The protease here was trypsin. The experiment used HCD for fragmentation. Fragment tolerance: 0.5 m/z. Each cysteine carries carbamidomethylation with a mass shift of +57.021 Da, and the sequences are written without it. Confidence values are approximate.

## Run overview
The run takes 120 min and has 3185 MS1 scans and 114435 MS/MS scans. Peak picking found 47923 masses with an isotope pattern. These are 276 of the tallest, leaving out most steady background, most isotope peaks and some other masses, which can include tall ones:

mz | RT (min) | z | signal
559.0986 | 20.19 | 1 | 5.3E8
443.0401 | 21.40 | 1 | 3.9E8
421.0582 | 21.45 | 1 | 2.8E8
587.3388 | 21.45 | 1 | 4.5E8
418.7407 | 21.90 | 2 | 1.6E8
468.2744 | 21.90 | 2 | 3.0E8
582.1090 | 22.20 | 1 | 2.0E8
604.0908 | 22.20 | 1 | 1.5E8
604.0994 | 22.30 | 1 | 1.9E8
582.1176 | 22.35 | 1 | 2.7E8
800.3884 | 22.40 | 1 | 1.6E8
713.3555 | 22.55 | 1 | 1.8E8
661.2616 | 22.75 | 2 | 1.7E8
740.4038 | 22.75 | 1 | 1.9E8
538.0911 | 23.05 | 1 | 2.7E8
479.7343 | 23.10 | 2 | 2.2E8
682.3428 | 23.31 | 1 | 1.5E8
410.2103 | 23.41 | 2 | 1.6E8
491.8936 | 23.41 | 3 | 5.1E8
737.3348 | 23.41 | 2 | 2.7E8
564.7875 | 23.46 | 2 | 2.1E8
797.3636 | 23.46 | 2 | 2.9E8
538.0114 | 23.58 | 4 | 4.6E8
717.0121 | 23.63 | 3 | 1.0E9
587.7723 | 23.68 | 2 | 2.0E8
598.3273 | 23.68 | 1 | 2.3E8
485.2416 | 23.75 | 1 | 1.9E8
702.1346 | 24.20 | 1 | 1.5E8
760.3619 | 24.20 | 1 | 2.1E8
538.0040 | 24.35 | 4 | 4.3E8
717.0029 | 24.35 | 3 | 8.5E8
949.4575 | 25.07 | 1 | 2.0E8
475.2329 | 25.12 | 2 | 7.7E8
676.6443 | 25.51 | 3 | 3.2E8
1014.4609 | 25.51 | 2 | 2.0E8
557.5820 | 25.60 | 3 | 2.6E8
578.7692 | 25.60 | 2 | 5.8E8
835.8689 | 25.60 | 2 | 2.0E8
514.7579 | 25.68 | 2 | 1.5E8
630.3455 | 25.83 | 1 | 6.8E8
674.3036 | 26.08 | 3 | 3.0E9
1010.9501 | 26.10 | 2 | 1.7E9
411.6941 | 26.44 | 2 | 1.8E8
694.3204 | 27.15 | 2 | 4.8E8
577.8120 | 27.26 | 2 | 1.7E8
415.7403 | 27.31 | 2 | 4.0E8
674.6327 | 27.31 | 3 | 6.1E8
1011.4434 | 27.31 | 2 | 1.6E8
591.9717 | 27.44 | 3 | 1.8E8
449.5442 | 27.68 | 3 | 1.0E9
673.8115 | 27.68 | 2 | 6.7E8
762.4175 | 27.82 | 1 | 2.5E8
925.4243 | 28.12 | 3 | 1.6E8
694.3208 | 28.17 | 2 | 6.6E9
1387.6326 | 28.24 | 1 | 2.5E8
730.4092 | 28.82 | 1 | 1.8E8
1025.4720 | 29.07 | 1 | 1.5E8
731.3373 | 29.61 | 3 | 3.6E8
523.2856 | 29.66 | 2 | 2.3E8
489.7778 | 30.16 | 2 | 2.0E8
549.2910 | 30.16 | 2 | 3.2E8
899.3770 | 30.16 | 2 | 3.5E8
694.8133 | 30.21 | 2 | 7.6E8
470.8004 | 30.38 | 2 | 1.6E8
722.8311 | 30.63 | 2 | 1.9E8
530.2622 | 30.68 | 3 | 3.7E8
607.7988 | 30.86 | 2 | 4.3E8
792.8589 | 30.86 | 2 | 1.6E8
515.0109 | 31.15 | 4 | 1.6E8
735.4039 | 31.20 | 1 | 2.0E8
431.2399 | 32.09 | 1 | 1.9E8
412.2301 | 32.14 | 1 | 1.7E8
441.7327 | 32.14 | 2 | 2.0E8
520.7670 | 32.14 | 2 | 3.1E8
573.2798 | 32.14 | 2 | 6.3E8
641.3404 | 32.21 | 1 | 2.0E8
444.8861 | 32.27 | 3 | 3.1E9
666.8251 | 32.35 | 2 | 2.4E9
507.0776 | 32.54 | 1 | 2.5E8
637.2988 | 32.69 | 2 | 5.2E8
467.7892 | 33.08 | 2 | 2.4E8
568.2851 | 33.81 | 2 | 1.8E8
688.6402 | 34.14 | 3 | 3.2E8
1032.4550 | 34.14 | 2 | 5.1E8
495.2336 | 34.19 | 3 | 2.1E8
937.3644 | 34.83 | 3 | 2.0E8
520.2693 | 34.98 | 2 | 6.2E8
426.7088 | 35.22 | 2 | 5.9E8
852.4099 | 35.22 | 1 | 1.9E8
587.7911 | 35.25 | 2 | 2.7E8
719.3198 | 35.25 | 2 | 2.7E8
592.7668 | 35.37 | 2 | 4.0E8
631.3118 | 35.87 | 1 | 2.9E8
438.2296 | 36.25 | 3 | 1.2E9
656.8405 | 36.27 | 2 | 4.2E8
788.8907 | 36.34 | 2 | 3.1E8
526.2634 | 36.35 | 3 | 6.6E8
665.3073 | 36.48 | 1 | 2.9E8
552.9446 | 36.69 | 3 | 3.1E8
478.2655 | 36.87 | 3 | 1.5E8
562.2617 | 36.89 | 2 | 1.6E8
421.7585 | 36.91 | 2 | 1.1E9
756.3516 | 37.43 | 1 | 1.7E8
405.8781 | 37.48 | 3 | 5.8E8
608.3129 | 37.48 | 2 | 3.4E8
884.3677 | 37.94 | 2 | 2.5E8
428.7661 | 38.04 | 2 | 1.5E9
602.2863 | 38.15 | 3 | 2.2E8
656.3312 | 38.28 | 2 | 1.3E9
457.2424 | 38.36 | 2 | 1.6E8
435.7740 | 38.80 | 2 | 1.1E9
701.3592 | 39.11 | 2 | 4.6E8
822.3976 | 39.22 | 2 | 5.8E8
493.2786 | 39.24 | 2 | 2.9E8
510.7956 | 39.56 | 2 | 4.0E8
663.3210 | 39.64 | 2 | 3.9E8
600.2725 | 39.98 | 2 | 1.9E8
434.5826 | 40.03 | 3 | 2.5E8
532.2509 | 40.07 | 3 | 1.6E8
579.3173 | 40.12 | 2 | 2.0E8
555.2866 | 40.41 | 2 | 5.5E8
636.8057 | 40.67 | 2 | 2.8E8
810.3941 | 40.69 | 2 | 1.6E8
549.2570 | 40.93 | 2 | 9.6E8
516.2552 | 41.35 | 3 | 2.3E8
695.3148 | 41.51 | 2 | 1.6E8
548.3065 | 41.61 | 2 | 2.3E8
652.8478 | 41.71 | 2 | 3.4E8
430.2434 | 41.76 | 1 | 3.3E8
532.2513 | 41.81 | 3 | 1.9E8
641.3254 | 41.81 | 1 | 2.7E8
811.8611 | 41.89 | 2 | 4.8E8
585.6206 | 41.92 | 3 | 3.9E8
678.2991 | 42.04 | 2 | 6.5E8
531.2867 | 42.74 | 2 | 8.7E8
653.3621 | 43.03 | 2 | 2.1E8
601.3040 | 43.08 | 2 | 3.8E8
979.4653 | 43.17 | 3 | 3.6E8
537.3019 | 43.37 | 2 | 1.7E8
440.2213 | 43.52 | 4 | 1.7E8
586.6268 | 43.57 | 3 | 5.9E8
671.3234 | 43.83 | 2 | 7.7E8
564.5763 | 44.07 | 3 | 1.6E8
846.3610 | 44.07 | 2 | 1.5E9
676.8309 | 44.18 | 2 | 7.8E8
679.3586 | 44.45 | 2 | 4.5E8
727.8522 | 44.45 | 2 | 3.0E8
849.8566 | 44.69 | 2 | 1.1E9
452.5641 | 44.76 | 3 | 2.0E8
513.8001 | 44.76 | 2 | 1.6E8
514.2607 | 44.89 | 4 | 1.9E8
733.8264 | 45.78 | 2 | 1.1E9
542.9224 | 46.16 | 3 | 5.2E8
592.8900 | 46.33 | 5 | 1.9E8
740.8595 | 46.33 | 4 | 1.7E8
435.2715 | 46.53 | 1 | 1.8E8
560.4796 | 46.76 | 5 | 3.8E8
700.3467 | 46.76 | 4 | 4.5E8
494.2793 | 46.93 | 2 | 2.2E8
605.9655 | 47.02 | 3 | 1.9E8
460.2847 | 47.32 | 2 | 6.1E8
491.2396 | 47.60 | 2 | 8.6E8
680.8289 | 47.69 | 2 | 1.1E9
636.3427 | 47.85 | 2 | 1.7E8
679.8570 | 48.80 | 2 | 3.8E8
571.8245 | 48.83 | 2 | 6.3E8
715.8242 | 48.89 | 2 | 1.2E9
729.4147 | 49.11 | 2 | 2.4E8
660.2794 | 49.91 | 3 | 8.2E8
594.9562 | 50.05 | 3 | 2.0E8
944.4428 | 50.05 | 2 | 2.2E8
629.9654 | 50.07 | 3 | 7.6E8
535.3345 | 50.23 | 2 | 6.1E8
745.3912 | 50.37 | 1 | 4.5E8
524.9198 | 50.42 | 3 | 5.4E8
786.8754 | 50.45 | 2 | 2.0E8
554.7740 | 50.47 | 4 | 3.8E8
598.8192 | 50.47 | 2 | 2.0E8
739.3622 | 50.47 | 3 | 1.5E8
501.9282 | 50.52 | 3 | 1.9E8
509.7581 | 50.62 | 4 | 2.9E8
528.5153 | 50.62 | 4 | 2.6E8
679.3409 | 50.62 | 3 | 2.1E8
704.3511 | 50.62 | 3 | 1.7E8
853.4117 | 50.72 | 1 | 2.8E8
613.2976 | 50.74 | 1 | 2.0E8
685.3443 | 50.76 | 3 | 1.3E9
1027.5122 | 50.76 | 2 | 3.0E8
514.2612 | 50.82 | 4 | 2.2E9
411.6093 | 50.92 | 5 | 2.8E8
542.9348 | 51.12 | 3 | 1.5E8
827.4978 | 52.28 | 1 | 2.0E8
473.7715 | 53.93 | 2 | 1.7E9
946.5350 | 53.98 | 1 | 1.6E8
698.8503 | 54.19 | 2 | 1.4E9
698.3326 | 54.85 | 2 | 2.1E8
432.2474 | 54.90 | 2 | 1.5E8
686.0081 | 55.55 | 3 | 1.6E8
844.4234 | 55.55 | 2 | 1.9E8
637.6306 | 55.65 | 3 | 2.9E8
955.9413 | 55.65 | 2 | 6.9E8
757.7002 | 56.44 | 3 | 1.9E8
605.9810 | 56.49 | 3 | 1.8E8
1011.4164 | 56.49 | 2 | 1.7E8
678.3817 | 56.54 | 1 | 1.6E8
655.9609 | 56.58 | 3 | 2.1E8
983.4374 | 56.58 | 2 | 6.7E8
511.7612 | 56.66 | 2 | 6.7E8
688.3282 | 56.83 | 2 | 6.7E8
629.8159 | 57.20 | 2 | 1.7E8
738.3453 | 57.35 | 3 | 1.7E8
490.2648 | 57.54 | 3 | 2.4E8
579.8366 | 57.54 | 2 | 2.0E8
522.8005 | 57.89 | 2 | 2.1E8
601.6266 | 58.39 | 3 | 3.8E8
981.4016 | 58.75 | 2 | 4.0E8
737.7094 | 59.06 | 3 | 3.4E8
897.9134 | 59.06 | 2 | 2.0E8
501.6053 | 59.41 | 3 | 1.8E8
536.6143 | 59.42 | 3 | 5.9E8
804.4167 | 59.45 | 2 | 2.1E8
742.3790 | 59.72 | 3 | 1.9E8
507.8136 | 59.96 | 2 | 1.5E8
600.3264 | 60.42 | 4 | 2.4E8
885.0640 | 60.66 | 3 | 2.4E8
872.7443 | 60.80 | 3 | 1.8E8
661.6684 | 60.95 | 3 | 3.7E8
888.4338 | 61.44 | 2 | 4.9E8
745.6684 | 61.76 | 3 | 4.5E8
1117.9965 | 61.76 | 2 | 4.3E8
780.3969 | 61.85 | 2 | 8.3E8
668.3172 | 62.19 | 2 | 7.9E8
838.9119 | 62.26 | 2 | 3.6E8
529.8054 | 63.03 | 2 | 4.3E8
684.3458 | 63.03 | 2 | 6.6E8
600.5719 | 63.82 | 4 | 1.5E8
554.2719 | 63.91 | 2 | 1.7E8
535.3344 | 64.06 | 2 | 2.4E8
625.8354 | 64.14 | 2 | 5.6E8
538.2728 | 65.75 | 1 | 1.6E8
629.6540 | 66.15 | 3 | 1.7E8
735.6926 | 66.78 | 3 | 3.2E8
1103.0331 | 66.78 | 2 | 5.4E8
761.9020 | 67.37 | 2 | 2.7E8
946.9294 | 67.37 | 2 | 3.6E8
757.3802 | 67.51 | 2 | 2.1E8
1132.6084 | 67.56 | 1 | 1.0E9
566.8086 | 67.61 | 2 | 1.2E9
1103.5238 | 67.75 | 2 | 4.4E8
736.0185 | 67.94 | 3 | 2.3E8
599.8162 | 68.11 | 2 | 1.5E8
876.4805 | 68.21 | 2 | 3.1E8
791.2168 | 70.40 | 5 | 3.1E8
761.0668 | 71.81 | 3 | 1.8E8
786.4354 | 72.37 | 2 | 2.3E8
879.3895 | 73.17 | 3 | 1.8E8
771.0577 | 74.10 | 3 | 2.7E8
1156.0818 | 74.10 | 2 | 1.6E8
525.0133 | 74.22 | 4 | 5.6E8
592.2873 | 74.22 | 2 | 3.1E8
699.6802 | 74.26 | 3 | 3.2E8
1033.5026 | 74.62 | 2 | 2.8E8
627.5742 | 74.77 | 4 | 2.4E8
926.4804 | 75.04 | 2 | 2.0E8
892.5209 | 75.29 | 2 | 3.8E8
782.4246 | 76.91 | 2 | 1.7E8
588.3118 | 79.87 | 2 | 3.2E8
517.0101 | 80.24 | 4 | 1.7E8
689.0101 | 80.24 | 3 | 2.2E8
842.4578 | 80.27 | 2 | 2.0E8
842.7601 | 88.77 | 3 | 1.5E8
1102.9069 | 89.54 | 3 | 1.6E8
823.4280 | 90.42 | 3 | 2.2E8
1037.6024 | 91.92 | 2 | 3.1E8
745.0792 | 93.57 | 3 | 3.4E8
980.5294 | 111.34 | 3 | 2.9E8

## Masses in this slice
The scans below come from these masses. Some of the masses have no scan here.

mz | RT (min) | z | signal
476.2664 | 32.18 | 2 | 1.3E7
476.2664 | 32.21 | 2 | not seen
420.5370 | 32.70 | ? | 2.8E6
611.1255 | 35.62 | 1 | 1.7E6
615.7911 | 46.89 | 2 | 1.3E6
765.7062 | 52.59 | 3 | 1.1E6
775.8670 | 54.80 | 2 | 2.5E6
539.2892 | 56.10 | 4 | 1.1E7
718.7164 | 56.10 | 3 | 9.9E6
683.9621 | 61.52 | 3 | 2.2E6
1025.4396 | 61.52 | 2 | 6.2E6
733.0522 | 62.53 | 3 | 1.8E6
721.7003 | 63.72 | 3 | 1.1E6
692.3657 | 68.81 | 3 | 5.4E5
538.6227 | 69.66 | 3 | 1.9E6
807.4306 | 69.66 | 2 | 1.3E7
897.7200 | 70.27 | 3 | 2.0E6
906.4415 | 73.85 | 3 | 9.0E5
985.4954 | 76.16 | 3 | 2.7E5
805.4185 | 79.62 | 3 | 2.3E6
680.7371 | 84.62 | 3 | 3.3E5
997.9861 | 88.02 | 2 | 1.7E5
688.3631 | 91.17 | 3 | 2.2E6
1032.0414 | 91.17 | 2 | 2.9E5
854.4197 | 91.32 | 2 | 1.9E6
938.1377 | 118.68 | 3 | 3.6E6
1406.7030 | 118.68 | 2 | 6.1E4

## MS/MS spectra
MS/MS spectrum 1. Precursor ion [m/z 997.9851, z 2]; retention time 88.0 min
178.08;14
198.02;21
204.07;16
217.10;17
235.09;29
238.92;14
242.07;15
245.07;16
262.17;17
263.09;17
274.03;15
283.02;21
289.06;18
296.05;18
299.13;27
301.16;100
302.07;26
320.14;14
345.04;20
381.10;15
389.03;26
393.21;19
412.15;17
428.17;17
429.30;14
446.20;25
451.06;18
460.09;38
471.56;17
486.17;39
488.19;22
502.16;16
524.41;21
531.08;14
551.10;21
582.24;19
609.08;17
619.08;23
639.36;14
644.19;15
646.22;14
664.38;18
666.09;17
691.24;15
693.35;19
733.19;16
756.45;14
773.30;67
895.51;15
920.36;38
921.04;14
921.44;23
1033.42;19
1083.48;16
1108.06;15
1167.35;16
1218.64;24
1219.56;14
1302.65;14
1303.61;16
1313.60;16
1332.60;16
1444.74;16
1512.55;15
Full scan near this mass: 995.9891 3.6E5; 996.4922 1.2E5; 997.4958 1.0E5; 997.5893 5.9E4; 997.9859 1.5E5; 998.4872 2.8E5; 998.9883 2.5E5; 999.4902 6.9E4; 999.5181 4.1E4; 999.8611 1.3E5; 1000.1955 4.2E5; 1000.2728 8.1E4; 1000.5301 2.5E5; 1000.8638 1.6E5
Suggested sequence: DFGCALLANLFASEGQPGK
Certainty: 0.99
Fragment annotation:
| m/z | ion |
|---|---|
| 204.07 | y2 |
| 235.09 | a2 |
| 245.07 | b2-H2O |
| 263.09 | b2 |
| 283.02 | y3-H2O |
| 301.16 | y3 |
| 320.14 | b3 |
| 412.15 | y4-NH3 |
| 486.17 | y5 |
| 551.10 | b5 |
| 646.22 | b6-H2O |
| 773.30 | y8 |
| 920.36 | y9 |
| 1033.42 | y10 |
| 1218.64 | y12 |
| 1219.56 | y12 13C |
| 1313.60 | y13-H2O |
| 1444.74 | y14 |

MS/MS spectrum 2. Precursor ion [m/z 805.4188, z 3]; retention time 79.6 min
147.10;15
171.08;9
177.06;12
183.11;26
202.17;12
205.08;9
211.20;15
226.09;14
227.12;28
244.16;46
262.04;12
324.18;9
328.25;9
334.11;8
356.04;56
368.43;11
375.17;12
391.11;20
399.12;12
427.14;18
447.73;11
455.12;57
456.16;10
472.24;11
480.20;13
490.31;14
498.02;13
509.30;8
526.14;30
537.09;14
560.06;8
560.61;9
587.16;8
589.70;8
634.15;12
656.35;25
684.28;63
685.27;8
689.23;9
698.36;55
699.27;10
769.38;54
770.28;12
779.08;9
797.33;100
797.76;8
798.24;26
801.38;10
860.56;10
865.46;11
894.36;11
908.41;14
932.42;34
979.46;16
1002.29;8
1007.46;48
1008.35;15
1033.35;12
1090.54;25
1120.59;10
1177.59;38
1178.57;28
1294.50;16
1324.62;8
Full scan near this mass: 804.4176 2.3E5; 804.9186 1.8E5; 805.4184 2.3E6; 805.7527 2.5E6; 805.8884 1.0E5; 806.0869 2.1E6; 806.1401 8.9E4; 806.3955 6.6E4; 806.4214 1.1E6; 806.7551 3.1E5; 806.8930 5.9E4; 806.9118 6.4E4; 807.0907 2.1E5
Suggested sequence: LNDGHFIPILGFGTYAPEEVPK
Certainty: 0.99
Fragment annotation:
| m/z | ion |
|---|---|
| 147.10 | y1 |
| 226.09 | y2-H2O |
| 227.12 | y2-NH3 |
| 244.16 | y2 |
| 399.12 | b7++ |
| 447.73 | b8++ |
| 472.24 | y4 |
| 509.30 | a5 |
| 589.70 | b11++ |
| 684.28 | b6 |
| 685.27 | b6 13C |
| 698.36 | y6 |
| 699.27 | y6 13C |
| 769.38 | y7 |
| 770.28 | y7 13C |
| 797.33 | b7 |
| 894.36 | b8 |
| 932.42 | y8 |
| 979.46 | a9 |
| 1007.46 | b9 |
| 1008.35 | b9 13C |
| 1033.35 | y9 |
| 1090.54 | y10 |
| 1120.59 | b10 |
| 1177.59 | b11 |
| 1178.57 | b11 13C |
| 1294.50 | y12 |
| 1324.62 | b12 |

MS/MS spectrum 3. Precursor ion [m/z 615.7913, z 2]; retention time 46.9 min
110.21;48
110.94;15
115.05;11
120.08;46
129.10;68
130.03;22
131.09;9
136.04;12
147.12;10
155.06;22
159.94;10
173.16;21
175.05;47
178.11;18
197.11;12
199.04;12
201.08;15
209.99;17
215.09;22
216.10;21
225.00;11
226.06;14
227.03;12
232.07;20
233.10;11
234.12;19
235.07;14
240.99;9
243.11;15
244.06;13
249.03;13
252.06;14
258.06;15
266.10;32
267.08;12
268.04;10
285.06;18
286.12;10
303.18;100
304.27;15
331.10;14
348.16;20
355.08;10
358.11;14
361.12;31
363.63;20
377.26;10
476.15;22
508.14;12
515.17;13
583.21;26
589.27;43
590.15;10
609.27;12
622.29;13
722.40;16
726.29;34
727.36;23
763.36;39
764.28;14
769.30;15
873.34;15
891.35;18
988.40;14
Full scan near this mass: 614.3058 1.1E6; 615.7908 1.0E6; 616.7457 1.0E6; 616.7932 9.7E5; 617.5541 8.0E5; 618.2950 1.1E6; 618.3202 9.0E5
Suggested sequence: LEDFHLDEGR
Certainty: 0.99
Fragment annotation:
| m/z | ion |
|---|---|
| 110.21 | H immonium |
| 120.08 | F immonium |
| 175.05 | y1 |
| 215.09 | a2 or y2-NH3 |
| 225.00 | b2-H2O |
| 232.07 | y2 |
| 243.11 | b2 |
| 358.11 | b3 |
| 361.12 | y3 |
| 363.63 | y6++ |
| 476.15 | y4 |
| 589.27 | y5 |
| 590.15 | y5 13C |
| 726.29 | y6 |
| 873.34 | y7 |
| 988.40 | y8 |

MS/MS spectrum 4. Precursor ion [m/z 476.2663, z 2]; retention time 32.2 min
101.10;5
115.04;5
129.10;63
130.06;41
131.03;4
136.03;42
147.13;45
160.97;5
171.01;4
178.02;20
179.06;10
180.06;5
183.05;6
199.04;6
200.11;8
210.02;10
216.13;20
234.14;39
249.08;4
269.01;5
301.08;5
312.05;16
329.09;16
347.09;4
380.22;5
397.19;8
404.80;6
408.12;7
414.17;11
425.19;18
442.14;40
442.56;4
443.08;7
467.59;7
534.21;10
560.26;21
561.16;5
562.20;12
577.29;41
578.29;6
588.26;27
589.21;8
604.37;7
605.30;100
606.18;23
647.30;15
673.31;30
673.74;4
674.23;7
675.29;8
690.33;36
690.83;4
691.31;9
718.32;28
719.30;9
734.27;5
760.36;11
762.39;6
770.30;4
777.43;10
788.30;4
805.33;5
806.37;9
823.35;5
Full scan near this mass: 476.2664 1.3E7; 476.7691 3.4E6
Suggested sequence: (+43.01)-RELYLSK
Certainty: 0.85
Fragment annotation:
| m/z | ion |
|---|---|
| 129.10 | y1-H2O |
| 136.03 | Y immonium |
| 147.13 | y1 |
| 200.11 | b1 |
| 216.13 | y2-H2O |
| 234.14 | y2 |
| 301.08 | a2 |
| 312.05 | b2-NH3 |
| 329.09 | b2 |
| 347.09 | y3 |
| 414.17 | a3 |
| 425.19 | b3-NH3 |
| 442.14 | b3 |
| 588.26 | b4-NH3 |
| 589.21 | b4-NH3 13C |
| 605.30 | b4 |
| 606.18 | b4 13C |
| 718.32 | b5 |
| 719.30 | b5 13C |
| 777.43 | a6 |
| 788.30 | b6-NH3 |
| 805.33 | b6 |

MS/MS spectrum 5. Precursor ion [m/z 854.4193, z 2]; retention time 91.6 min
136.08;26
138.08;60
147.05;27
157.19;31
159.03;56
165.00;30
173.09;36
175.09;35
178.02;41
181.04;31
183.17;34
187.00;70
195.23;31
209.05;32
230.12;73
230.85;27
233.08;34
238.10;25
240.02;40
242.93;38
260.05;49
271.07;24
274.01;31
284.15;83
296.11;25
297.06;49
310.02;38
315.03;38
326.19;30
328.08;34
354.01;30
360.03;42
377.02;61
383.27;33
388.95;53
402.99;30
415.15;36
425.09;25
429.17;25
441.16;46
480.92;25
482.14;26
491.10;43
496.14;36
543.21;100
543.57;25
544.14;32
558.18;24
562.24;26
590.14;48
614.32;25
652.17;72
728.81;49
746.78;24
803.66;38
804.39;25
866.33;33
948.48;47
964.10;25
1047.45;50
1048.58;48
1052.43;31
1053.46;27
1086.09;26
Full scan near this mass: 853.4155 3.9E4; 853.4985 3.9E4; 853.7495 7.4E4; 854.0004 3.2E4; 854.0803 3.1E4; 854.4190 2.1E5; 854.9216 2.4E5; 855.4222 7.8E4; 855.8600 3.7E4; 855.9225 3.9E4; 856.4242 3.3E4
Suggested sequence: (+43.01)-WFNVAVGSTCPWLK
Certainty: 0.90
Fragment annotation:
| m/z | ion |
|---|---|
| 147.05 | y1 |
| 159.03 | W immonium |
| 230.12 | b1 |
| 260.05 | y2 |
| 377.02 | b2 |
| 429.17 | y3-NH3 |
| 491.10 | b3 |
| 543.21 | y4 |
| 562.24 | a4 |
| 590.14 | b4 |
| 804.39 | y6 |
| 948.48 | y8 |
| 1047.45 | y9 |

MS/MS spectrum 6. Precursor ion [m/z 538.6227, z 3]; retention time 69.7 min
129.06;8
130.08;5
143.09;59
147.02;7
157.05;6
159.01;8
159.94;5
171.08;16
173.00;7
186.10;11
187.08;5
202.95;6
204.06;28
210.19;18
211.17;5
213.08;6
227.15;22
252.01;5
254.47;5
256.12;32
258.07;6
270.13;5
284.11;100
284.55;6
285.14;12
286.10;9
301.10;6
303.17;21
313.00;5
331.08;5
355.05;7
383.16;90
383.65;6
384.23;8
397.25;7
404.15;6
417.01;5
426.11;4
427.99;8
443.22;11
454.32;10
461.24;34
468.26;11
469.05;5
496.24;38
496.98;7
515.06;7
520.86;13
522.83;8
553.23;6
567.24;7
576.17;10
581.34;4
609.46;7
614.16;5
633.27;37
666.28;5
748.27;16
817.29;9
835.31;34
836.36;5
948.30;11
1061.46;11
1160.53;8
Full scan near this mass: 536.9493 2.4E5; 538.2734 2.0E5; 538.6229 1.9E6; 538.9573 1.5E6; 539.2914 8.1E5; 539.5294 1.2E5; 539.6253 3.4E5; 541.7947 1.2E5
Suggested sequence: AVPWVILSDGDGTVGK
Certainty: 0.99
Fragment annotation:
| m/z | ion |
|---|---|
| 129.06 | y1-H2O |
| 143.09 | a2 |
| 147.02 | y1 |
| 159.01 | W immonium |
| 171.08 | b2 |
| 186.10 | y2-H2O |
| 204.06 | y2 |
| 303.17 | y3 |
| 404.15 | y4 |
| 443.22 | y5-H2O |
| 454.32 | b4 |
| 461.24 | y5 |
| 553.23 | b5 |
| 576.17 | y6 |
| 633.27 | y7 |
| 666.28 | b6 |
| 748.27 | y8 |
| 817.29 | y9-H2O |
| 835.31 | y9 |
| 836.36 | y9 13C |
| 948.30 | y10 |
| 1061.46 | y11 |
| 1160.53 | y12 |

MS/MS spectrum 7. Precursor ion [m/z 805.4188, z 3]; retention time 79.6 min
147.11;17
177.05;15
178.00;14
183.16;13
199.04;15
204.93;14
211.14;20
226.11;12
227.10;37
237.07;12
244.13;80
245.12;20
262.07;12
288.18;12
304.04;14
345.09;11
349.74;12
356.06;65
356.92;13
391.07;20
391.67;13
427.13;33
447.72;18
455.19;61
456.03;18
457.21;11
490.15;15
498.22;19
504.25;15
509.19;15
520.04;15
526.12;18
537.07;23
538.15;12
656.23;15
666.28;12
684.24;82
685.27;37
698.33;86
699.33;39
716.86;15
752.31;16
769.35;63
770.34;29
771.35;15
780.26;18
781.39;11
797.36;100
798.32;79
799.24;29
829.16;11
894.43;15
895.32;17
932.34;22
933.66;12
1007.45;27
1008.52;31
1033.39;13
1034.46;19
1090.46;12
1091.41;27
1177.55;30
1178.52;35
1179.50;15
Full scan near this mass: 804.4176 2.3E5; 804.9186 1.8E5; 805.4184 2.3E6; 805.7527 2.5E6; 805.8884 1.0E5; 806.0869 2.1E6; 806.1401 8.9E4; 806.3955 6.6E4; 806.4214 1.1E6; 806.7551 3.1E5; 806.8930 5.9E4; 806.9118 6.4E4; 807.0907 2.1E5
The same precursor as scan 2 and at about the same time. The peaks in common include scan 2's b11, y1, y2, y6, y7, y8, y9 and y10.
Suggested sequence: LNDGHFIPILGFGTYAPEEVPK
Certainty: 0.99
Fragment annotation:
| m/z | ion |
|---|---|
| 147.11 | y1 |
| 226.11 | y2-H2O |
| 227.10 | y2-NH3 |
| 244.13 | y2 |
| 349.74 | y6++ |
| 447.72 | b8++ |
| 455.19 | y4-NH3 |
| 456.03 | y4-NH3 13C |
| 504.25 | b9++ |
| 509.19 | a5 |
| 656.23 | a6 |
| 666.28 | b6-H2O |
| 684.24 | b6 |
| 685.27 | b6 13C |
| 698.33 | y6 |
| 699.33 | y6 13C |
| 769.35 | y7 |
| 770.34 | y7 13C |
| 780.26 | b7-NH3 |
| 781.39 | b7-NH3 13C |
| 797.36 | b7 |
| 894.43 | b8 |
| 932.34 | y8 |
| 1007.45 | b9 |
| 1008.52 | y18++ |
| 1033.39 | y9 |
| 1090.46 | y10 |
| 1177.55 | b11 |

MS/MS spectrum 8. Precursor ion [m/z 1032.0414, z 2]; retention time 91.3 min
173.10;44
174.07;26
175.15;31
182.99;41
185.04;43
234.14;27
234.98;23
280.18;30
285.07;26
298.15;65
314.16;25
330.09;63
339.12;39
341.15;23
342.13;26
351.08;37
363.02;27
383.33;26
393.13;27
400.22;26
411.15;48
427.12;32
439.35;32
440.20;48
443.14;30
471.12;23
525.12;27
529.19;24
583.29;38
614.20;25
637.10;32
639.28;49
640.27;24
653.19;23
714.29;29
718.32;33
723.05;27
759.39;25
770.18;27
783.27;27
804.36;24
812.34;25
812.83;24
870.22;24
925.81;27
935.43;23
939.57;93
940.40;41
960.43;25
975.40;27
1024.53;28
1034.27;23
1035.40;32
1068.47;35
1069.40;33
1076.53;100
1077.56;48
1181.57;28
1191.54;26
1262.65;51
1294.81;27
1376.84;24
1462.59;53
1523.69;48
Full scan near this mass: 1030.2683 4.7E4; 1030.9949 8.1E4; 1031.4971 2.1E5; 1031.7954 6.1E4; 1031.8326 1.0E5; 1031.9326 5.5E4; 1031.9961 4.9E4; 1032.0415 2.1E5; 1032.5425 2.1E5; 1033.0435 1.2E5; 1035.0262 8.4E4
Suggested sequence: LPSIEFNADHPFLFFIR
Certainty: 0.99
Fragment annotation:
| m/z | ion |
|---|---|
| 175.15 | y1 |
| 182.99 | a2 |
| 280.18 | b3-H2O |
| 298.15 | b3 |
| 393.13 | b4-H2O |
| 411.15 | b4 |
| 783.27 | b7-H2O |
| 939.57 | y7 |
| 940.40 | y7 13C |
| 975.40 | y16++ |
| 1076.53 | y8 |
| 1077.56 | y8 13C |
| 1191.54 | y9 |
| 1262.65 | y10 |
| 1376.84 | y11 |
| 1523.69 | y12 |

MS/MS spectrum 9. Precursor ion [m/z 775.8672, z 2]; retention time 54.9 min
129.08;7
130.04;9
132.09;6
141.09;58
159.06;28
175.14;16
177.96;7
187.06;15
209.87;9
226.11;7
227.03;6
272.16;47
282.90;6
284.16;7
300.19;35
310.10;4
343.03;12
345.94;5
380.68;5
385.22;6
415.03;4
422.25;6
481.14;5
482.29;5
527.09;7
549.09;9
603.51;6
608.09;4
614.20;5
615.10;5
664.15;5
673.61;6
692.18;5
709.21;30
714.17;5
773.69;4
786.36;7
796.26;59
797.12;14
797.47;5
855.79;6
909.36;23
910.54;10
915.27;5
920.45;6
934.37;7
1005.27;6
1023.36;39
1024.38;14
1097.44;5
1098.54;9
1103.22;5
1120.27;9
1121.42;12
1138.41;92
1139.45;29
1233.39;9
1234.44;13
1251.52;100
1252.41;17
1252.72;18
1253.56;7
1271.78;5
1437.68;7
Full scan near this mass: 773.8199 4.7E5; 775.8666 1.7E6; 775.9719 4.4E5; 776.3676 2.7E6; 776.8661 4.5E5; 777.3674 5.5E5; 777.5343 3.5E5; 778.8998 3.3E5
Suggested sequence: IWLDNLSCSGTER
Certainty: 0.99
Fragment annotation:
| m/z | ion |
|---|---|
| 159.06 | W immonium |
| 175.14 | y1 |
| 272.16 | a2 |
| 300.19 | b2 |
| 385.22 | a3 |
| 549.09 | y5 |
| 614.20 | a5 |
| 692.18 | y6-NH3 |
| 709.21 | y6 |
| 796.26 | y7 |
| 797.12 | y7 13C |
| 909.36 | y8 |
| 910.54 | y8 13C |
| 1023.36 | y9 |
| 1024.38 | y9 13C |
| 1121.42 | y10-NH3 |
| 1138.41 | y10 |
| 1139.45 | y10 13C |
| 1234.44 | y11-NH3 |
| 1251.52 | y11 |
| 1252.41 | y11 13C |
| 1437.68 | y12 |

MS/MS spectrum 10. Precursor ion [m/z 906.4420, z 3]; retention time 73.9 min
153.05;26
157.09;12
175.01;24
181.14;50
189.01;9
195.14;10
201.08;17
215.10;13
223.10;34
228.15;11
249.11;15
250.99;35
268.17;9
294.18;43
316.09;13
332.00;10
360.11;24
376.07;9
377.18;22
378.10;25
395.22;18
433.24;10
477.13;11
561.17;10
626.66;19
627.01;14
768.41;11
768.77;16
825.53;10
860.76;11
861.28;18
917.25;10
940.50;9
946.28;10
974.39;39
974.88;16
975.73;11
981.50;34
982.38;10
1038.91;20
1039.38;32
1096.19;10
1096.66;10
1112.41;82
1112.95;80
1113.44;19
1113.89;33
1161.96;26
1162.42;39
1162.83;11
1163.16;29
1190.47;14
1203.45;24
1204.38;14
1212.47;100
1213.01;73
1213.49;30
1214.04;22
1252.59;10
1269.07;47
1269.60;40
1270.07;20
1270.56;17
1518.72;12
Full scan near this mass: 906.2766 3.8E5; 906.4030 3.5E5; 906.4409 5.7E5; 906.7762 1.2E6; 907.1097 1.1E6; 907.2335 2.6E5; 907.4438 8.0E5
Suggested sequence: (+43.01)-HLTVFENLANPADRDQYELLCR
Certainty: 0.75
Fragment annotation:
| m/z | ion |
|---|---|
| 153.05 | a1 |
| 157.09 | y1-H2O |
| 175.01 | y1 |
| 181.14 | b1 |
| 294.18 | b2 |
| 377.18 | b3-H2O |
| 395.22 | b3 |
| 561.17 | y4 |
| 627.01 | y9++ |
| 768.77 | y12++ |
| 825.53 | y13++ |
| 861.28 | y14++ |
| 974.39 | y16++ |
| 981.50 | y7 |
| 982.38 | y7 13C |
| 1039.38 | y17++ |
| 1096.66 | y8 |
| 1112.41 | y18++ |
| 1162.42 | y19++ |
| 1212.47 | y20++ |
| 1252.59 | y9 |
| 1269.07 | y21++ |
| 1518.72 | y12-NH3 |

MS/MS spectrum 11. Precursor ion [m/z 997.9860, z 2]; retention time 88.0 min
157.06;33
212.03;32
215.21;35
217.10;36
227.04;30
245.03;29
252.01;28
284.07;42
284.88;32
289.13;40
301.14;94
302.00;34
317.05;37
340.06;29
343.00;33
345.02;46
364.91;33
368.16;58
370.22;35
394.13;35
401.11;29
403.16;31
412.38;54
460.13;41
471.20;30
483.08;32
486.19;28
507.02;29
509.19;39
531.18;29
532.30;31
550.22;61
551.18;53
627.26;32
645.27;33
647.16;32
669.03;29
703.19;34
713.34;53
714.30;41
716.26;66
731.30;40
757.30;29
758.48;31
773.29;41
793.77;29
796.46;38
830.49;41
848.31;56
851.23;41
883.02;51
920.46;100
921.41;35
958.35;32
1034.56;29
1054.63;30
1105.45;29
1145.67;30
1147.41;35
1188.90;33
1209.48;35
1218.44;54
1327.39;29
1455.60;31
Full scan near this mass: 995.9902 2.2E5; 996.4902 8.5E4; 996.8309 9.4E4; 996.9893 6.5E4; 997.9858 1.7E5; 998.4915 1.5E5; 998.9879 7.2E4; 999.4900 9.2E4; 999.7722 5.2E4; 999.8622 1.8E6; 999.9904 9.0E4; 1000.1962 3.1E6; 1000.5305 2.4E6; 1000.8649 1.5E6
Same precursor as scan 1 and at about the same time. Recurring here: scan 1's y3, y5, y8, y9 and y12.
Suggested sequence: DFGCALLANLFASEGQPGK
Certainty: 0.90
Fragment annotation:
| m/z | ion |
|---|---|
| 245.03 | b2-H2O |
| 301.14 | y3 |
| 486.19 | y5 |
| 758.48 | y15++ |
| 773.29 | y8 |
| 848.31 | b8 |
| 920.46 | y9 |
| 921.41 | y9 13C |
| 1147.41 | y11 |
| 1218.44 | y12 |

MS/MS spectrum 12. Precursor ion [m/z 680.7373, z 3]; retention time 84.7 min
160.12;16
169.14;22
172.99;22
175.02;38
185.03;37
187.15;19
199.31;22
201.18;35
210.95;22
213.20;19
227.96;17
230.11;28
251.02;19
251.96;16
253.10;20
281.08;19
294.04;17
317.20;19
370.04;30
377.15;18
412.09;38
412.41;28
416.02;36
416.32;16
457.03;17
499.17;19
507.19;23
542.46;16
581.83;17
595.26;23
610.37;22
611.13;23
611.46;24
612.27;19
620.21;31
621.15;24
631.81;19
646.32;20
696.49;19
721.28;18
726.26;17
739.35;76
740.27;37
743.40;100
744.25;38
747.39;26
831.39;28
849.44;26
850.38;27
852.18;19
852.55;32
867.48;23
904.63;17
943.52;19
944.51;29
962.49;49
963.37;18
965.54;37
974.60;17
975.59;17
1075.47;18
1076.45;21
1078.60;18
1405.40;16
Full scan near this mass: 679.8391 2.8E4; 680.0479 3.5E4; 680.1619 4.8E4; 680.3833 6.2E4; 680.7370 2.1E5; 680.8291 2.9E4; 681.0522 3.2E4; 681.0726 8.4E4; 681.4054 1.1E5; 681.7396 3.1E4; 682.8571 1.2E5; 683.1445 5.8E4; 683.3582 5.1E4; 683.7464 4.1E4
Suggested sequence: HIQGALTQLLLLGAPLPER
Certainty: 0.99
Fragment annotation:
| m/z | ion |
|---|---|
| 175.02 | y1 |
| 201.18 | y3++ |
| 251.02 | b2 |
| 507.19 | b5 |
| 595.26 | b11++ |
| 620.21 | b6 |
| 721.28 | b7 |
| 739.35 | y7 |
| 740.27 | y7 13C |
| 831.39 | b8-H2O or y16++ |
| 849.44 | b8 |
| 852.55 | y8 |
| 944.51 | b9-H2O |
| 962.49 | b9 |
| 963.37 | b9 13C |
| 965.54 | y9 |
| 1075.47 | b10 |
| 1078.60 | y10 |

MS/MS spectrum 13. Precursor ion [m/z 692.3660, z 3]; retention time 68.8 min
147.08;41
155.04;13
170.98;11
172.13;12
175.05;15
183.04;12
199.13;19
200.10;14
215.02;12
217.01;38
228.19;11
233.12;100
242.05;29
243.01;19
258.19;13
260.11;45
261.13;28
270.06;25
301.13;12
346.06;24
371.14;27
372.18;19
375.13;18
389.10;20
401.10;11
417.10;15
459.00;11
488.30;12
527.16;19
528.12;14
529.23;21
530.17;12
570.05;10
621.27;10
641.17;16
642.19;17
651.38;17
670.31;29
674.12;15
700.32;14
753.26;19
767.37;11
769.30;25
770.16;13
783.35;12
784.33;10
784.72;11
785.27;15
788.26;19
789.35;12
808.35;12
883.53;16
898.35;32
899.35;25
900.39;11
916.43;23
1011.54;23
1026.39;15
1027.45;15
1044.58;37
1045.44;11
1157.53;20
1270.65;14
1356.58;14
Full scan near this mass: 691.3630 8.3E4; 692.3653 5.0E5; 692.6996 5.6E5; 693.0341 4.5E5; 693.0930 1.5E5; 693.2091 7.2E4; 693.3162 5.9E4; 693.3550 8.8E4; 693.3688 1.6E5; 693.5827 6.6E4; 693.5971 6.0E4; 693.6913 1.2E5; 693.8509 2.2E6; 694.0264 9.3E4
Suggested sequence: FLQASEELLQQHYIDLK
Certainty: 0.99
Fragment annotation:
| m/z | ion |
|---|---|
| 147.08 | y1 |
| 233.12 | a2 |
| 260.11 | y2 |
| 371.14 | b3-H2O |
| 375.13 | y3 |
| 389.10 | b3 |
| 488.30 | y4 |
| 529.23 | b5-H2O |
| 651.38 | y5 |
| 700.32 | y11++ |
| 788.26 | b7-NH3 or y6 |
| 808.35 | y13++ |
| 916.43 | y7 |
| 1027.45 | y8-NH3 |
| 1044.58 | y8 |
| 1045.44 | y8 13C |
| 1157.53 | y9 |
| 1270.65 | y10 |

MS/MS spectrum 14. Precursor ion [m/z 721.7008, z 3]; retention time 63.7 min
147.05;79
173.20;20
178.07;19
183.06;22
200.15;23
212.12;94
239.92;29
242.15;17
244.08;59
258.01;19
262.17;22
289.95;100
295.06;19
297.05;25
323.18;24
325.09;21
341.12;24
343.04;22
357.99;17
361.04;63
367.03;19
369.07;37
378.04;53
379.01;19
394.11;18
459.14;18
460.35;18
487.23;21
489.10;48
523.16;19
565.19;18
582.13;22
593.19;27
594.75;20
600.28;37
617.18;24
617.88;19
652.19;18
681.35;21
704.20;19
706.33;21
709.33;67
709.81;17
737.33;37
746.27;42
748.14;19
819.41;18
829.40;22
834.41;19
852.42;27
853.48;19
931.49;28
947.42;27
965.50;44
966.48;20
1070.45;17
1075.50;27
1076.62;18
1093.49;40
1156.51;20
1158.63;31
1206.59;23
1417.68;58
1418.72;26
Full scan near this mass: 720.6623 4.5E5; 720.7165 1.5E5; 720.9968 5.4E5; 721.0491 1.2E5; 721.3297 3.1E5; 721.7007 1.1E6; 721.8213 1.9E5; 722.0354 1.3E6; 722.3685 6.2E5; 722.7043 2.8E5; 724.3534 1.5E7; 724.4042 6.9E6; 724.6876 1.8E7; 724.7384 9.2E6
Suggested sequence: (+43.01)-MDAQQEPNIQLDHLNLLK
Certainty: 0.85
Fragment annotation:
| m/z | ion |
|---|---|
| 147.05 | y1 |
| 242.15 | y2-H2O |
| 244.08 | y4++ |
| 262.17 | a2 |
| 289.95 | b2 |
| 343.04 | b3-H2O |
| 361.04 | b3 |
| 369.07 | y6++ |
| 487.23 | y4 |
| 489.10 | b4 |
| 600.28 | y5 |
| 617.18 | b5 |
| 709.33 | y12++ |
| 737.33 | y6 |
| 746.27 | b6 |
| 834.41 | y7-H2O |
| 852.42 | y7 |
| 947.42 | y8-H2O |
| 965.50 | y8 |
| 966.48 | y8 13C |
| 1070.45 | b9 |
| 1093.49 | y9 |
| 1206.59 | y10 |
| 1417.68 | y12 |
| 1418.72 | y12 13C |

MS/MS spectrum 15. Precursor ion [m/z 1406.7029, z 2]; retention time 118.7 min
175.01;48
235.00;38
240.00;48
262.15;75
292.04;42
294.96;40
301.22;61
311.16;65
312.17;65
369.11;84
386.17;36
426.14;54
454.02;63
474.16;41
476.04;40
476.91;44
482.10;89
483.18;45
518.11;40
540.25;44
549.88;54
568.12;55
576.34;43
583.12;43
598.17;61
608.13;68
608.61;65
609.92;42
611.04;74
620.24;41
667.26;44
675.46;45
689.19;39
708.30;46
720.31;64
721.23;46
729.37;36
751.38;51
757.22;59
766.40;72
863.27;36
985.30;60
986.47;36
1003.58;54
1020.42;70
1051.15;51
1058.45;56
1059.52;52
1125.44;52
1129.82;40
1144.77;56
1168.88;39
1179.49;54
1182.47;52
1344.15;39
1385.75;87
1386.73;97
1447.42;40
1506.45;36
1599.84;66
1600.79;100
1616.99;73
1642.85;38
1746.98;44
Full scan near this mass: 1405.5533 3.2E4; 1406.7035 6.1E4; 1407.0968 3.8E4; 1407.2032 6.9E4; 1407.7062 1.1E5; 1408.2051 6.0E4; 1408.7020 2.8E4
Suggested sequence: QEAGLGSLFYFTLDVLETGCHVLSR
Certainty: 0.90
Fragment annotation:
| m/z | ion |
|---|---|
| 175.01 | y1 |
| 262.15 | y2 |
| 301.22 | a3 |
| 311.16 | b3-H2O |
| 369.11 | b4-NH3 |
| 386.17 | b4 |
| 474.16 | y4 |
| 1058.45 | y9 |
| 1385.75 | y12 |
| 1599.84 | y14 |
| 1746.98 | y15 |

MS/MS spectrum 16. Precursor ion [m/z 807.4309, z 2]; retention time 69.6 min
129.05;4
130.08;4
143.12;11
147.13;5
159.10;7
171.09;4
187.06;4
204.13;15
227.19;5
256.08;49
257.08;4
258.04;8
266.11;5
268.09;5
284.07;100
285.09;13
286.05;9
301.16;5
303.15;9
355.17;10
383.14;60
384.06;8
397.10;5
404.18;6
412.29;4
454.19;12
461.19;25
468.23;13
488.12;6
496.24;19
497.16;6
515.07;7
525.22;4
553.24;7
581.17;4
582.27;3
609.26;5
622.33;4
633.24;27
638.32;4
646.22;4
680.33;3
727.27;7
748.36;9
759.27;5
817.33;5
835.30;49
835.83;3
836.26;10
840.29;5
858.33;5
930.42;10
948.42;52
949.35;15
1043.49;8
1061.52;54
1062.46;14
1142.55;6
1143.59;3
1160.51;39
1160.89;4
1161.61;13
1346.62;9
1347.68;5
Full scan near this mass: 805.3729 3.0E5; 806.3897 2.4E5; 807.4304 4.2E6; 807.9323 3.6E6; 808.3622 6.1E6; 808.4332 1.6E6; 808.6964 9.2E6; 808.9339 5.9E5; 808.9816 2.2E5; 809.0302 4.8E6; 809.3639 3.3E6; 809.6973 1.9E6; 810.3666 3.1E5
Same neutral mass as scan 6, at another charge and at about the same time. Recurring here: scan 6's y4, y5, y7, y8, y9, y10, y11 and y12.
Suggested sequence: AVPWVILSDGDGTVGK
Certainty: 0.99
Fragment annotation:
| m/z | ion |
|---|---|
| 129.05 | y1-H2O |
| 130.08 | y1-NH3 |
| 143.12 | a2 |
| 147.13 | y1 |
| 159.10 | W immonium |
| 171.09 | b2 |
| 187.06 | y2-NH3 |
| 204.13 | y2 |
| 268.09 | b3 |
| 303.15 | y3 |
| 404.18 | y4 |
| 454.19 | b4 |
| 461.19 | y5 |
| 525.22 | a5 |
| 553.24 | b5 |
| 633.24 | y7 |
| 638.32 | a6 |
| 748.36 | y8 |
| 817.33 | y9-H2O |
| 835.30 | y9 |
| 930.42 | y10-H2O |
| 948.42 | y10 |
| 949.35 | y10 13C |
| 1043.49 | y11-H2O |
| 1061.52 | y11 |
| 1062.46 | y11 13C |
| 1142.55 | y12-H2O |
| 1160.51 | y12 |
| 1346.62 | y13 |
| 1347.68 | y13 13C |

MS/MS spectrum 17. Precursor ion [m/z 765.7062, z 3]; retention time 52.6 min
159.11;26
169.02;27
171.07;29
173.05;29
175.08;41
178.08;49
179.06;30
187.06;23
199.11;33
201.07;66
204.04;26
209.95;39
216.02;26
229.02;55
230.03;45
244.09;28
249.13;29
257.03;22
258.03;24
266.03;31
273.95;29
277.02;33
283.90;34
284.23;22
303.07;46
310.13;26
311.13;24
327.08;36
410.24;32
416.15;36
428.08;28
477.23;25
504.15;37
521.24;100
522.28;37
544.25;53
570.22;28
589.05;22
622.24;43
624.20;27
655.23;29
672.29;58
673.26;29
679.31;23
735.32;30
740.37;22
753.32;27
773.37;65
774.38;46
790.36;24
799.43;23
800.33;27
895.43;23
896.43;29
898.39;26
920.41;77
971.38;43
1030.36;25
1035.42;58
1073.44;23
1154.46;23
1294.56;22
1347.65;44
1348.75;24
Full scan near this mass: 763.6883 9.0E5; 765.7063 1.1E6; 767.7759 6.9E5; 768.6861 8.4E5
Suggested sequence: GTPVTQQSLTSCDFTQQIQR
Certainty: 0.99
Fragment annotation:
| m/z | ion |
|---|---|
| 159.11 | b2 |
| 175.08 | y1 |
| 303.07 | y2 |
| 416.15 | y3 |
| 544.25 | y4 |
| 655.23 | y5-NH3 |
| 672.29 | y5 |
| 673.26 | y5 13C |
| 679.31 | b13-H2O++ |
| 773.37 | y6 |
| 799.43 | b8 |
| 895.43 | b9-NH3 |
| 920.41 | y7 |
| 971.38 | y16++ |
| 1035.42 | y8 |

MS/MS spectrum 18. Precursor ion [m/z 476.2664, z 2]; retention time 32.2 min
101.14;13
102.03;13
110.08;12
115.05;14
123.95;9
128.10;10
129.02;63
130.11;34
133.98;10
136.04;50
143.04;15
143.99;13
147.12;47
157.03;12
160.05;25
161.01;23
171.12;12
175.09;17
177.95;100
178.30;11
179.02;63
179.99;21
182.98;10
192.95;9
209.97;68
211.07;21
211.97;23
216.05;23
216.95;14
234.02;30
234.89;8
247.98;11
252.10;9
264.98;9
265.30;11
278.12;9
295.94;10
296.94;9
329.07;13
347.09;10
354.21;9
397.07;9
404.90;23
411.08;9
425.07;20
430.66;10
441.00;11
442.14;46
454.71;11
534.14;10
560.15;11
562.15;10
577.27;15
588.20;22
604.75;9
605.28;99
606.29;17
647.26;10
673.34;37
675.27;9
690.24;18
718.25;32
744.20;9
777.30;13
Same precursor as scan 4 and at about the same time. The peaks in common include that scan's b2, b3, b4, b5, y1, y2 and y3.
Suggested sequence: (+43.01)-RELYLSK
Certainty: 0.75
Fragment annotation:
| m/z | ion |
|---|---|
| 129.02 | y1-H2O |
| 136.04 | Y immonium |
| 147.12 | y1 |
| 216.05 | y2-H2O |
| 234.02 | y2 |
| 329.07 | b2 |
| 347.09 | y3 |
| 425.07 | b3-NH3 |
| 442.14 | b3 |
| 588.20 | b4-NH3 |
| 605.28 | b4 |
| 606.29 | b4 13C |
| 718.25 | b5 |

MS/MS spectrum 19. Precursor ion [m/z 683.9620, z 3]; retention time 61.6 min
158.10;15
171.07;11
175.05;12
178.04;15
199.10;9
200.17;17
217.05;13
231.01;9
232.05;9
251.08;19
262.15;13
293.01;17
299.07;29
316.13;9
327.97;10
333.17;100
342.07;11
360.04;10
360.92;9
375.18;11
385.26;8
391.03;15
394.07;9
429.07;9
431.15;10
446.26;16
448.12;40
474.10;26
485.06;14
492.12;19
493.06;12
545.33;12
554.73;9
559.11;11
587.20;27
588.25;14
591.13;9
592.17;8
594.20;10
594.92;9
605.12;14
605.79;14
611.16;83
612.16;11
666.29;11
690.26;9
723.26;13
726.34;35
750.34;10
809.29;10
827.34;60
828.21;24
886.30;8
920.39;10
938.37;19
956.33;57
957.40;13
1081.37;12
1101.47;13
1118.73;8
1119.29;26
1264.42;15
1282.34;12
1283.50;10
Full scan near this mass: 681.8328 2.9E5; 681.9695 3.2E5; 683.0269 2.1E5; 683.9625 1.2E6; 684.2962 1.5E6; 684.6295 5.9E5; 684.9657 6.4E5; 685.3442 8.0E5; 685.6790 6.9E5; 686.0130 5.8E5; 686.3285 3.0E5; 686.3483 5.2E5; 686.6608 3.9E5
Suggested sequence: ETFNLYYYETDYDTGR
Certainty: 0.99
Fragment annotation:
| m/z | ion |
|---|---|
| 175.05 | y1 |
| 231.01 | b2 |
| 316.13 | y3-NH3 |
| 333.17 | y3 |
| 360.04 | b3-H2O |
| 431.15 | y4-NH3 |
| 448.12 | y4 |
| 474.10 | b4-H2O |
| 492.12 | b4 |
| 587.20 | b5-H2O |
| 594.20 | y5-NH3 |
| 605.12 | b5 |
| 611.16 | y5 |
| 723.26 | y11++ |
| 726.34 | y6 |
| 750.34 | b6-H2O |
| 809.29 | y7-H2O |
| 827.34 | y7 |
| 828.21 | y7 13C |
| 956.33 | y8 |
| 957.40 | y8 13C |
| 1119.29 | y9 |
| 1282.34 | y10 |
| 1283.50 | y10 13C |

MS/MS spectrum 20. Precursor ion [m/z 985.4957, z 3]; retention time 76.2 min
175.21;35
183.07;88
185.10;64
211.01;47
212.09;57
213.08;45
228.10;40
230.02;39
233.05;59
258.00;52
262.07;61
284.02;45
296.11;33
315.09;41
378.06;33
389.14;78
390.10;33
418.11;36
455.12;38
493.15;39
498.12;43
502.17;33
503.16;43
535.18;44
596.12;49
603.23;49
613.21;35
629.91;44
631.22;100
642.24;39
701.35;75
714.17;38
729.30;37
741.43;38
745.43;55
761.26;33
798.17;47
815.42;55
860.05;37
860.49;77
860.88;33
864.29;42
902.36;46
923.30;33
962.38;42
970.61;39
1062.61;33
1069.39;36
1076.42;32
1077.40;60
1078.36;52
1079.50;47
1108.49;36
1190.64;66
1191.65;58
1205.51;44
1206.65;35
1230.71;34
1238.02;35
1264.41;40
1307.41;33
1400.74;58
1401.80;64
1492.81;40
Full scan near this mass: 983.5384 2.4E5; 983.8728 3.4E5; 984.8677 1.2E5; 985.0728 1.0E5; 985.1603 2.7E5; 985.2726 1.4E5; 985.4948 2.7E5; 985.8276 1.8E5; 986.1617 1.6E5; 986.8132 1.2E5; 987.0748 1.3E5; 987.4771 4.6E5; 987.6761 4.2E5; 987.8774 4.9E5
Suggested sequence: KQDSTAPSSTSSSSSDPILDFNISLAVAK with an M+1 precursor
Certainty: 0.90
Fragment annotation:
| m/z | ion |
|---|---|
| 230.02 | b4++ |
| 502.17 | b10++ |
| 613.21 | b6-H2O |
| 631.22 | b6 |
| 701.35 | y7 |
| 815.42 | y8 |
| 902.36 | b9 |
| 962.38 | y9 |
| 1077.40 | y10 |
| 1078.36 | y10 13C |
| 1190.64 | y11 |
| 1191.65 | y11 13C |
| 1264.41 | b13 |
| 1400.74 | y13 |
| 1401.80 | y13 13C |

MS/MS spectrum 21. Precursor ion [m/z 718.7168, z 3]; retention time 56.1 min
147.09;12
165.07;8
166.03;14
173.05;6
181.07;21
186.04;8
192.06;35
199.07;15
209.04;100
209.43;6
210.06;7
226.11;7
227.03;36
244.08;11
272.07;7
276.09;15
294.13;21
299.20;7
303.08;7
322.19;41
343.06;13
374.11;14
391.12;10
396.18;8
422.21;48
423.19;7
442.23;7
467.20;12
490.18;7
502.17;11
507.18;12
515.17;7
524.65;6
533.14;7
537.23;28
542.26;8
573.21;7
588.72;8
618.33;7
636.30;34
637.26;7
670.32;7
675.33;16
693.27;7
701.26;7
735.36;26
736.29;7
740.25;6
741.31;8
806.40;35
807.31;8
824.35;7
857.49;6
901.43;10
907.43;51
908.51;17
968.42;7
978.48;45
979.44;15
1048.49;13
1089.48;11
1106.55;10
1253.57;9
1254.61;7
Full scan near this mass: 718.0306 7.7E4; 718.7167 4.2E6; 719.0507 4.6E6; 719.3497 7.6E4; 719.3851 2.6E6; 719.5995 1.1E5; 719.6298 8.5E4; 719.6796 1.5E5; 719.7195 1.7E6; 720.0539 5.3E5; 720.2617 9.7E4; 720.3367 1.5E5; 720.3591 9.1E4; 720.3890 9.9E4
Suggested sequence: AHLGKPAPEFQATAVVDGAFK
Certainty: 0.99
Fragment annotation:
| m/z | ion |
|---|---|
| 147.09 | y1 |
| 181.07 | a2 |
| 209.04 | b2 |
| 276.09 | y2-H2O |
| 294.13 | y2 |
| 322.19 | b3 |
| 422.21 | y4 |
| 423.19 | y4 13C |
| 507.18 | b5 or b15+++ |
| 524.65 | b10++ |
| 537.23 | y5 |
| 588.72 | b11++ |
| 636.30 | y6 |
| 637.26 | y6 13C |
| 675.33 | b7 |
| 735.36 | y7 |
| 736.29 | y7 13C |
| 740.25 | y14++ |
| 806.40 | y8 |
| 807.31 | y8 13C |
| 824.35 | y16++ |
| 901.43 | b9 |
| 907.43 | y9 |
| 908.51 | y9 13C |
| 978.48 | y10 |
| 979.44 | y10 13C |
| 1048.49 | b10 |
| 1089.48 | y11-NH3 |
| 1106.55 | y11 |
| 1253.57 | y12 |
| 1254.61 | y12 13C |

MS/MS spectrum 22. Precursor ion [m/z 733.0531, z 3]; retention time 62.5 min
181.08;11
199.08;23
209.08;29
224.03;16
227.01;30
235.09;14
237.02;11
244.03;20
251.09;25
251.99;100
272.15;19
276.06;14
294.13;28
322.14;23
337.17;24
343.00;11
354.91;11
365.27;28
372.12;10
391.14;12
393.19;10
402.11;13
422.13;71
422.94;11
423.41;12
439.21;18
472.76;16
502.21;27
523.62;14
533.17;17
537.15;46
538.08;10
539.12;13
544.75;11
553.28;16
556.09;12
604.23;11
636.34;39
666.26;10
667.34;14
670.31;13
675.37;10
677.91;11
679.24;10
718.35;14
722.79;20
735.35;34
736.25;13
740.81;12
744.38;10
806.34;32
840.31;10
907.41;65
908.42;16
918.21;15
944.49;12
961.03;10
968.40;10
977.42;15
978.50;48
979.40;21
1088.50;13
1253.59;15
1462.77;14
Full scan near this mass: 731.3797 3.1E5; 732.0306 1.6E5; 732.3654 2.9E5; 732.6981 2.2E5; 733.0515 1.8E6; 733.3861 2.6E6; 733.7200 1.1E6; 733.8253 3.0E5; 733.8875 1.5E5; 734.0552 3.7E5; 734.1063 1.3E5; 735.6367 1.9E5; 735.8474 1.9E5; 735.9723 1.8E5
Relative to scan 21, the neutral mass is about 43.01 Da heavier. The peaks in common include that scan's y2, y5, y6, y7, y8, y9, y10 and y12. Shifted by that mass: scan 21's b2 to 251.99, b7 to 718.35, b9 to 944.49.
Suggested sequence: (+43.01)-AHLGKPAPEFQATAVVDGAFK
Certainty: 0.55
Fragment annotation:
| m/z | ion |
|---|---|
| 224.03 | a2 |
| 251.99 | b2 |
| 276.06 | y2-H2O or b5++ |
| 294.13 | y2 |
| 337.17 | a3 |
| 365.27 | y3 or b3 |
| 422.13 | y4 or b4 |
| 472.76 | b9++ |
| 533.17 | b5-NH3 |
| 537.15 | y5 |
| 538.08 | y5 13C |
| 544.75 | y11-H2O++ |
| 636.34 | y6 |
| 718.35 | b7 |
| 722.79 | b14-H2O++ |
| 735.35 | y7 |
| 736.25 | y7 13C |
| 740.81 | y14++ |
| 806.34 | y8 |
| 907.41 | y9 |
| 908.42 | y9 13C |
| 944.49 | b9 |
| 978.50 | y10 |
| 979.40 | y10 13C |
| 1088.50 | y11-H2O |
| 1253.59 | y12 |
| 1462.77 | b14 |

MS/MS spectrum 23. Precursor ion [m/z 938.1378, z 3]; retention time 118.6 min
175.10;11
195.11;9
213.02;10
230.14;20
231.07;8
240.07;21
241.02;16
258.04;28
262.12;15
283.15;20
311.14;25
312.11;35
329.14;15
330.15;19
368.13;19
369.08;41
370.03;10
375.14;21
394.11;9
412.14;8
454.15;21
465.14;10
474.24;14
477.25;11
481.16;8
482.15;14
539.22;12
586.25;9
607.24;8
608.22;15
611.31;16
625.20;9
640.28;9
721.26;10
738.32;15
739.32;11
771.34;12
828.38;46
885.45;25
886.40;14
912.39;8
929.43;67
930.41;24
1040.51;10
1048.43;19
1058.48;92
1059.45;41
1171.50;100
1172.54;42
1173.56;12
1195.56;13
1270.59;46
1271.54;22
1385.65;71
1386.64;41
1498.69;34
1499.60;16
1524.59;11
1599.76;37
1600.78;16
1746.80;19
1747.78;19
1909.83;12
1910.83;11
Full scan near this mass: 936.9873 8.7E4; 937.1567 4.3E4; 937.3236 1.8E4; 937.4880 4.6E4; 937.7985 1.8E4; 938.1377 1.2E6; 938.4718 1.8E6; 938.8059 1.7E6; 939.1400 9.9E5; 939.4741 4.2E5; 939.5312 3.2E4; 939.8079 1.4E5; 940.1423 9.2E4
Same neutral mass as scan 15, in a different charge state and at about the same time. Shared peaks include that scan's y1, y2, y4, y9, y12, y14 and y15.
Suggested sequence: QEAGLGSLFYFTLDVLETGCHVLSR
Certainty: 0.99
Fragment annotation:
| m/z | ion |
|---|---|
| 175.10 | y1 |
| 230.14 | a2 |
| 240.07 | b2-H2O |
| 258.04 | b2 |
| 262.12 | y2 |
| 311.14 | b3-H2O |
| 312.11 | b3-NH3 |
| 329.14 | b3 |
| 368.13 | b4-H2O |
| 369.08 | b4-NH3 |
| 370.03 | b4-NH3 13C |
| 375.14 | y3 |
| 465.14 | y8++ |
| 474.24 | y4 |
| 481.16 | b5-H2O |
| 482.15 | b5-NH3 |
| 539.22 | b6-NH3 |
| 586.25 | y10++ |
| 607.24 | b11++ |
| 611.31 | y5 |
| 625.20 | b7-H2O |
| 738.32 | b8-H2O |
| 771.34 | y6 |
| 828.38 | y7 |
| 885.45 | b9-H2O |
| 912.39 | y8-NH3 |
| 929.43 | y8 |
| 930.41 | y8 13C |
| 1040.51 | y9-H2O |
| 1048.43 | b10-H2O |
| 1058.48 | y9 |
| 1059.45 | y9 13C |
| 1171.50 | y10 |
| 1172.54 | y10 13C |
| 1195.56 | b11-H2O |
| 1270.59 | y11 |
| 1271.54 | y11 13C |
| 1385.65 | y12 |
| 1386.64 | y12 13C |
| 1498.69 | y13 |
| 1499.60 | y13 13C |
| 1599.76 | y14 |
| 1600.78 | y14 13C |
| 1746.80 | y15 |
| 1747.78 | y15 13C |
| 1909.83 | y16 |
| 1910.83 | y16 13C |

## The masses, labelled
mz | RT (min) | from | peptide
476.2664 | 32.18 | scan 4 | (+43.01)-RELYLSK
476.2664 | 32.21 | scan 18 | (+43.01)-RELYLSK (uncertain)
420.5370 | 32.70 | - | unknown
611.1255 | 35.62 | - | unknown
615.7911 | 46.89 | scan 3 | LEDFHLDEGR
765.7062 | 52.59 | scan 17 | GTPVTQQSLTSCDFTQQIQR
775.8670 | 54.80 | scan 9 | IWLDNLSCSGTER
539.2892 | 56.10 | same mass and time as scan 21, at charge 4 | AHLGKPAPEFQATAVVDGAFK
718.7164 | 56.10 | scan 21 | AHLGKPAPEFQATAVVDGAFK
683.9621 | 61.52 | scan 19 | ETFNLYYYETDYDTGR
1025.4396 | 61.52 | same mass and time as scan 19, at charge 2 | ETFNLYYYETDYDTGR
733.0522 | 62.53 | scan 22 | (+43.01)-AHLGKPAPEFQATAVVDGAFK (uncertain)
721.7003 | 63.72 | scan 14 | (+43.01)-MDAQQEPNIQLDHLNLLK
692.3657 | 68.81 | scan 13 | FLQASEELLQQHYIDLK
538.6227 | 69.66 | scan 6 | AVPWVILSDGDGTVGK
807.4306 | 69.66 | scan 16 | AVPWVILSDGDGTVGK
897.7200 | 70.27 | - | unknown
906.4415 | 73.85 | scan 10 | (+43.01)-HLTVFENLANPADRDQYELLCR (uncertain)
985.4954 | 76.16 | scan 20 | KQDSTAPSSTSSSSSDPILDFNISLAVAK with an M+1 precursor
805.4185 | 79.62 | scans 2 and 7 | LNDGHFIPILGFGTYAPEEVPK
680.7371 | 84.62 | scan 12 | HIQGALTQLLLLGAPLPER
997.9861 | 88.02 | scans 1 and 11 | DFGCALLANLFASEGQPGK
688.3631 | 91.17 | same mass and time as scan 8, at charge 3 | LPSIEFNADHPFLFFIR
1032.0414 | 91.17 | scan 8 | LPSIEFNADHPFLFFIR
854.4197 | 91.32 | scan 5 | (+43.01)-WFNVAVGSTCPWLK
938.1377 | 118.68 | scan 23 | QEAGLGSLFYFTLDVLETGCHVLSR
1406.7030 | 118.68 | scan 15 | QEAGLGSLFYFTLDVLETGCHVLSR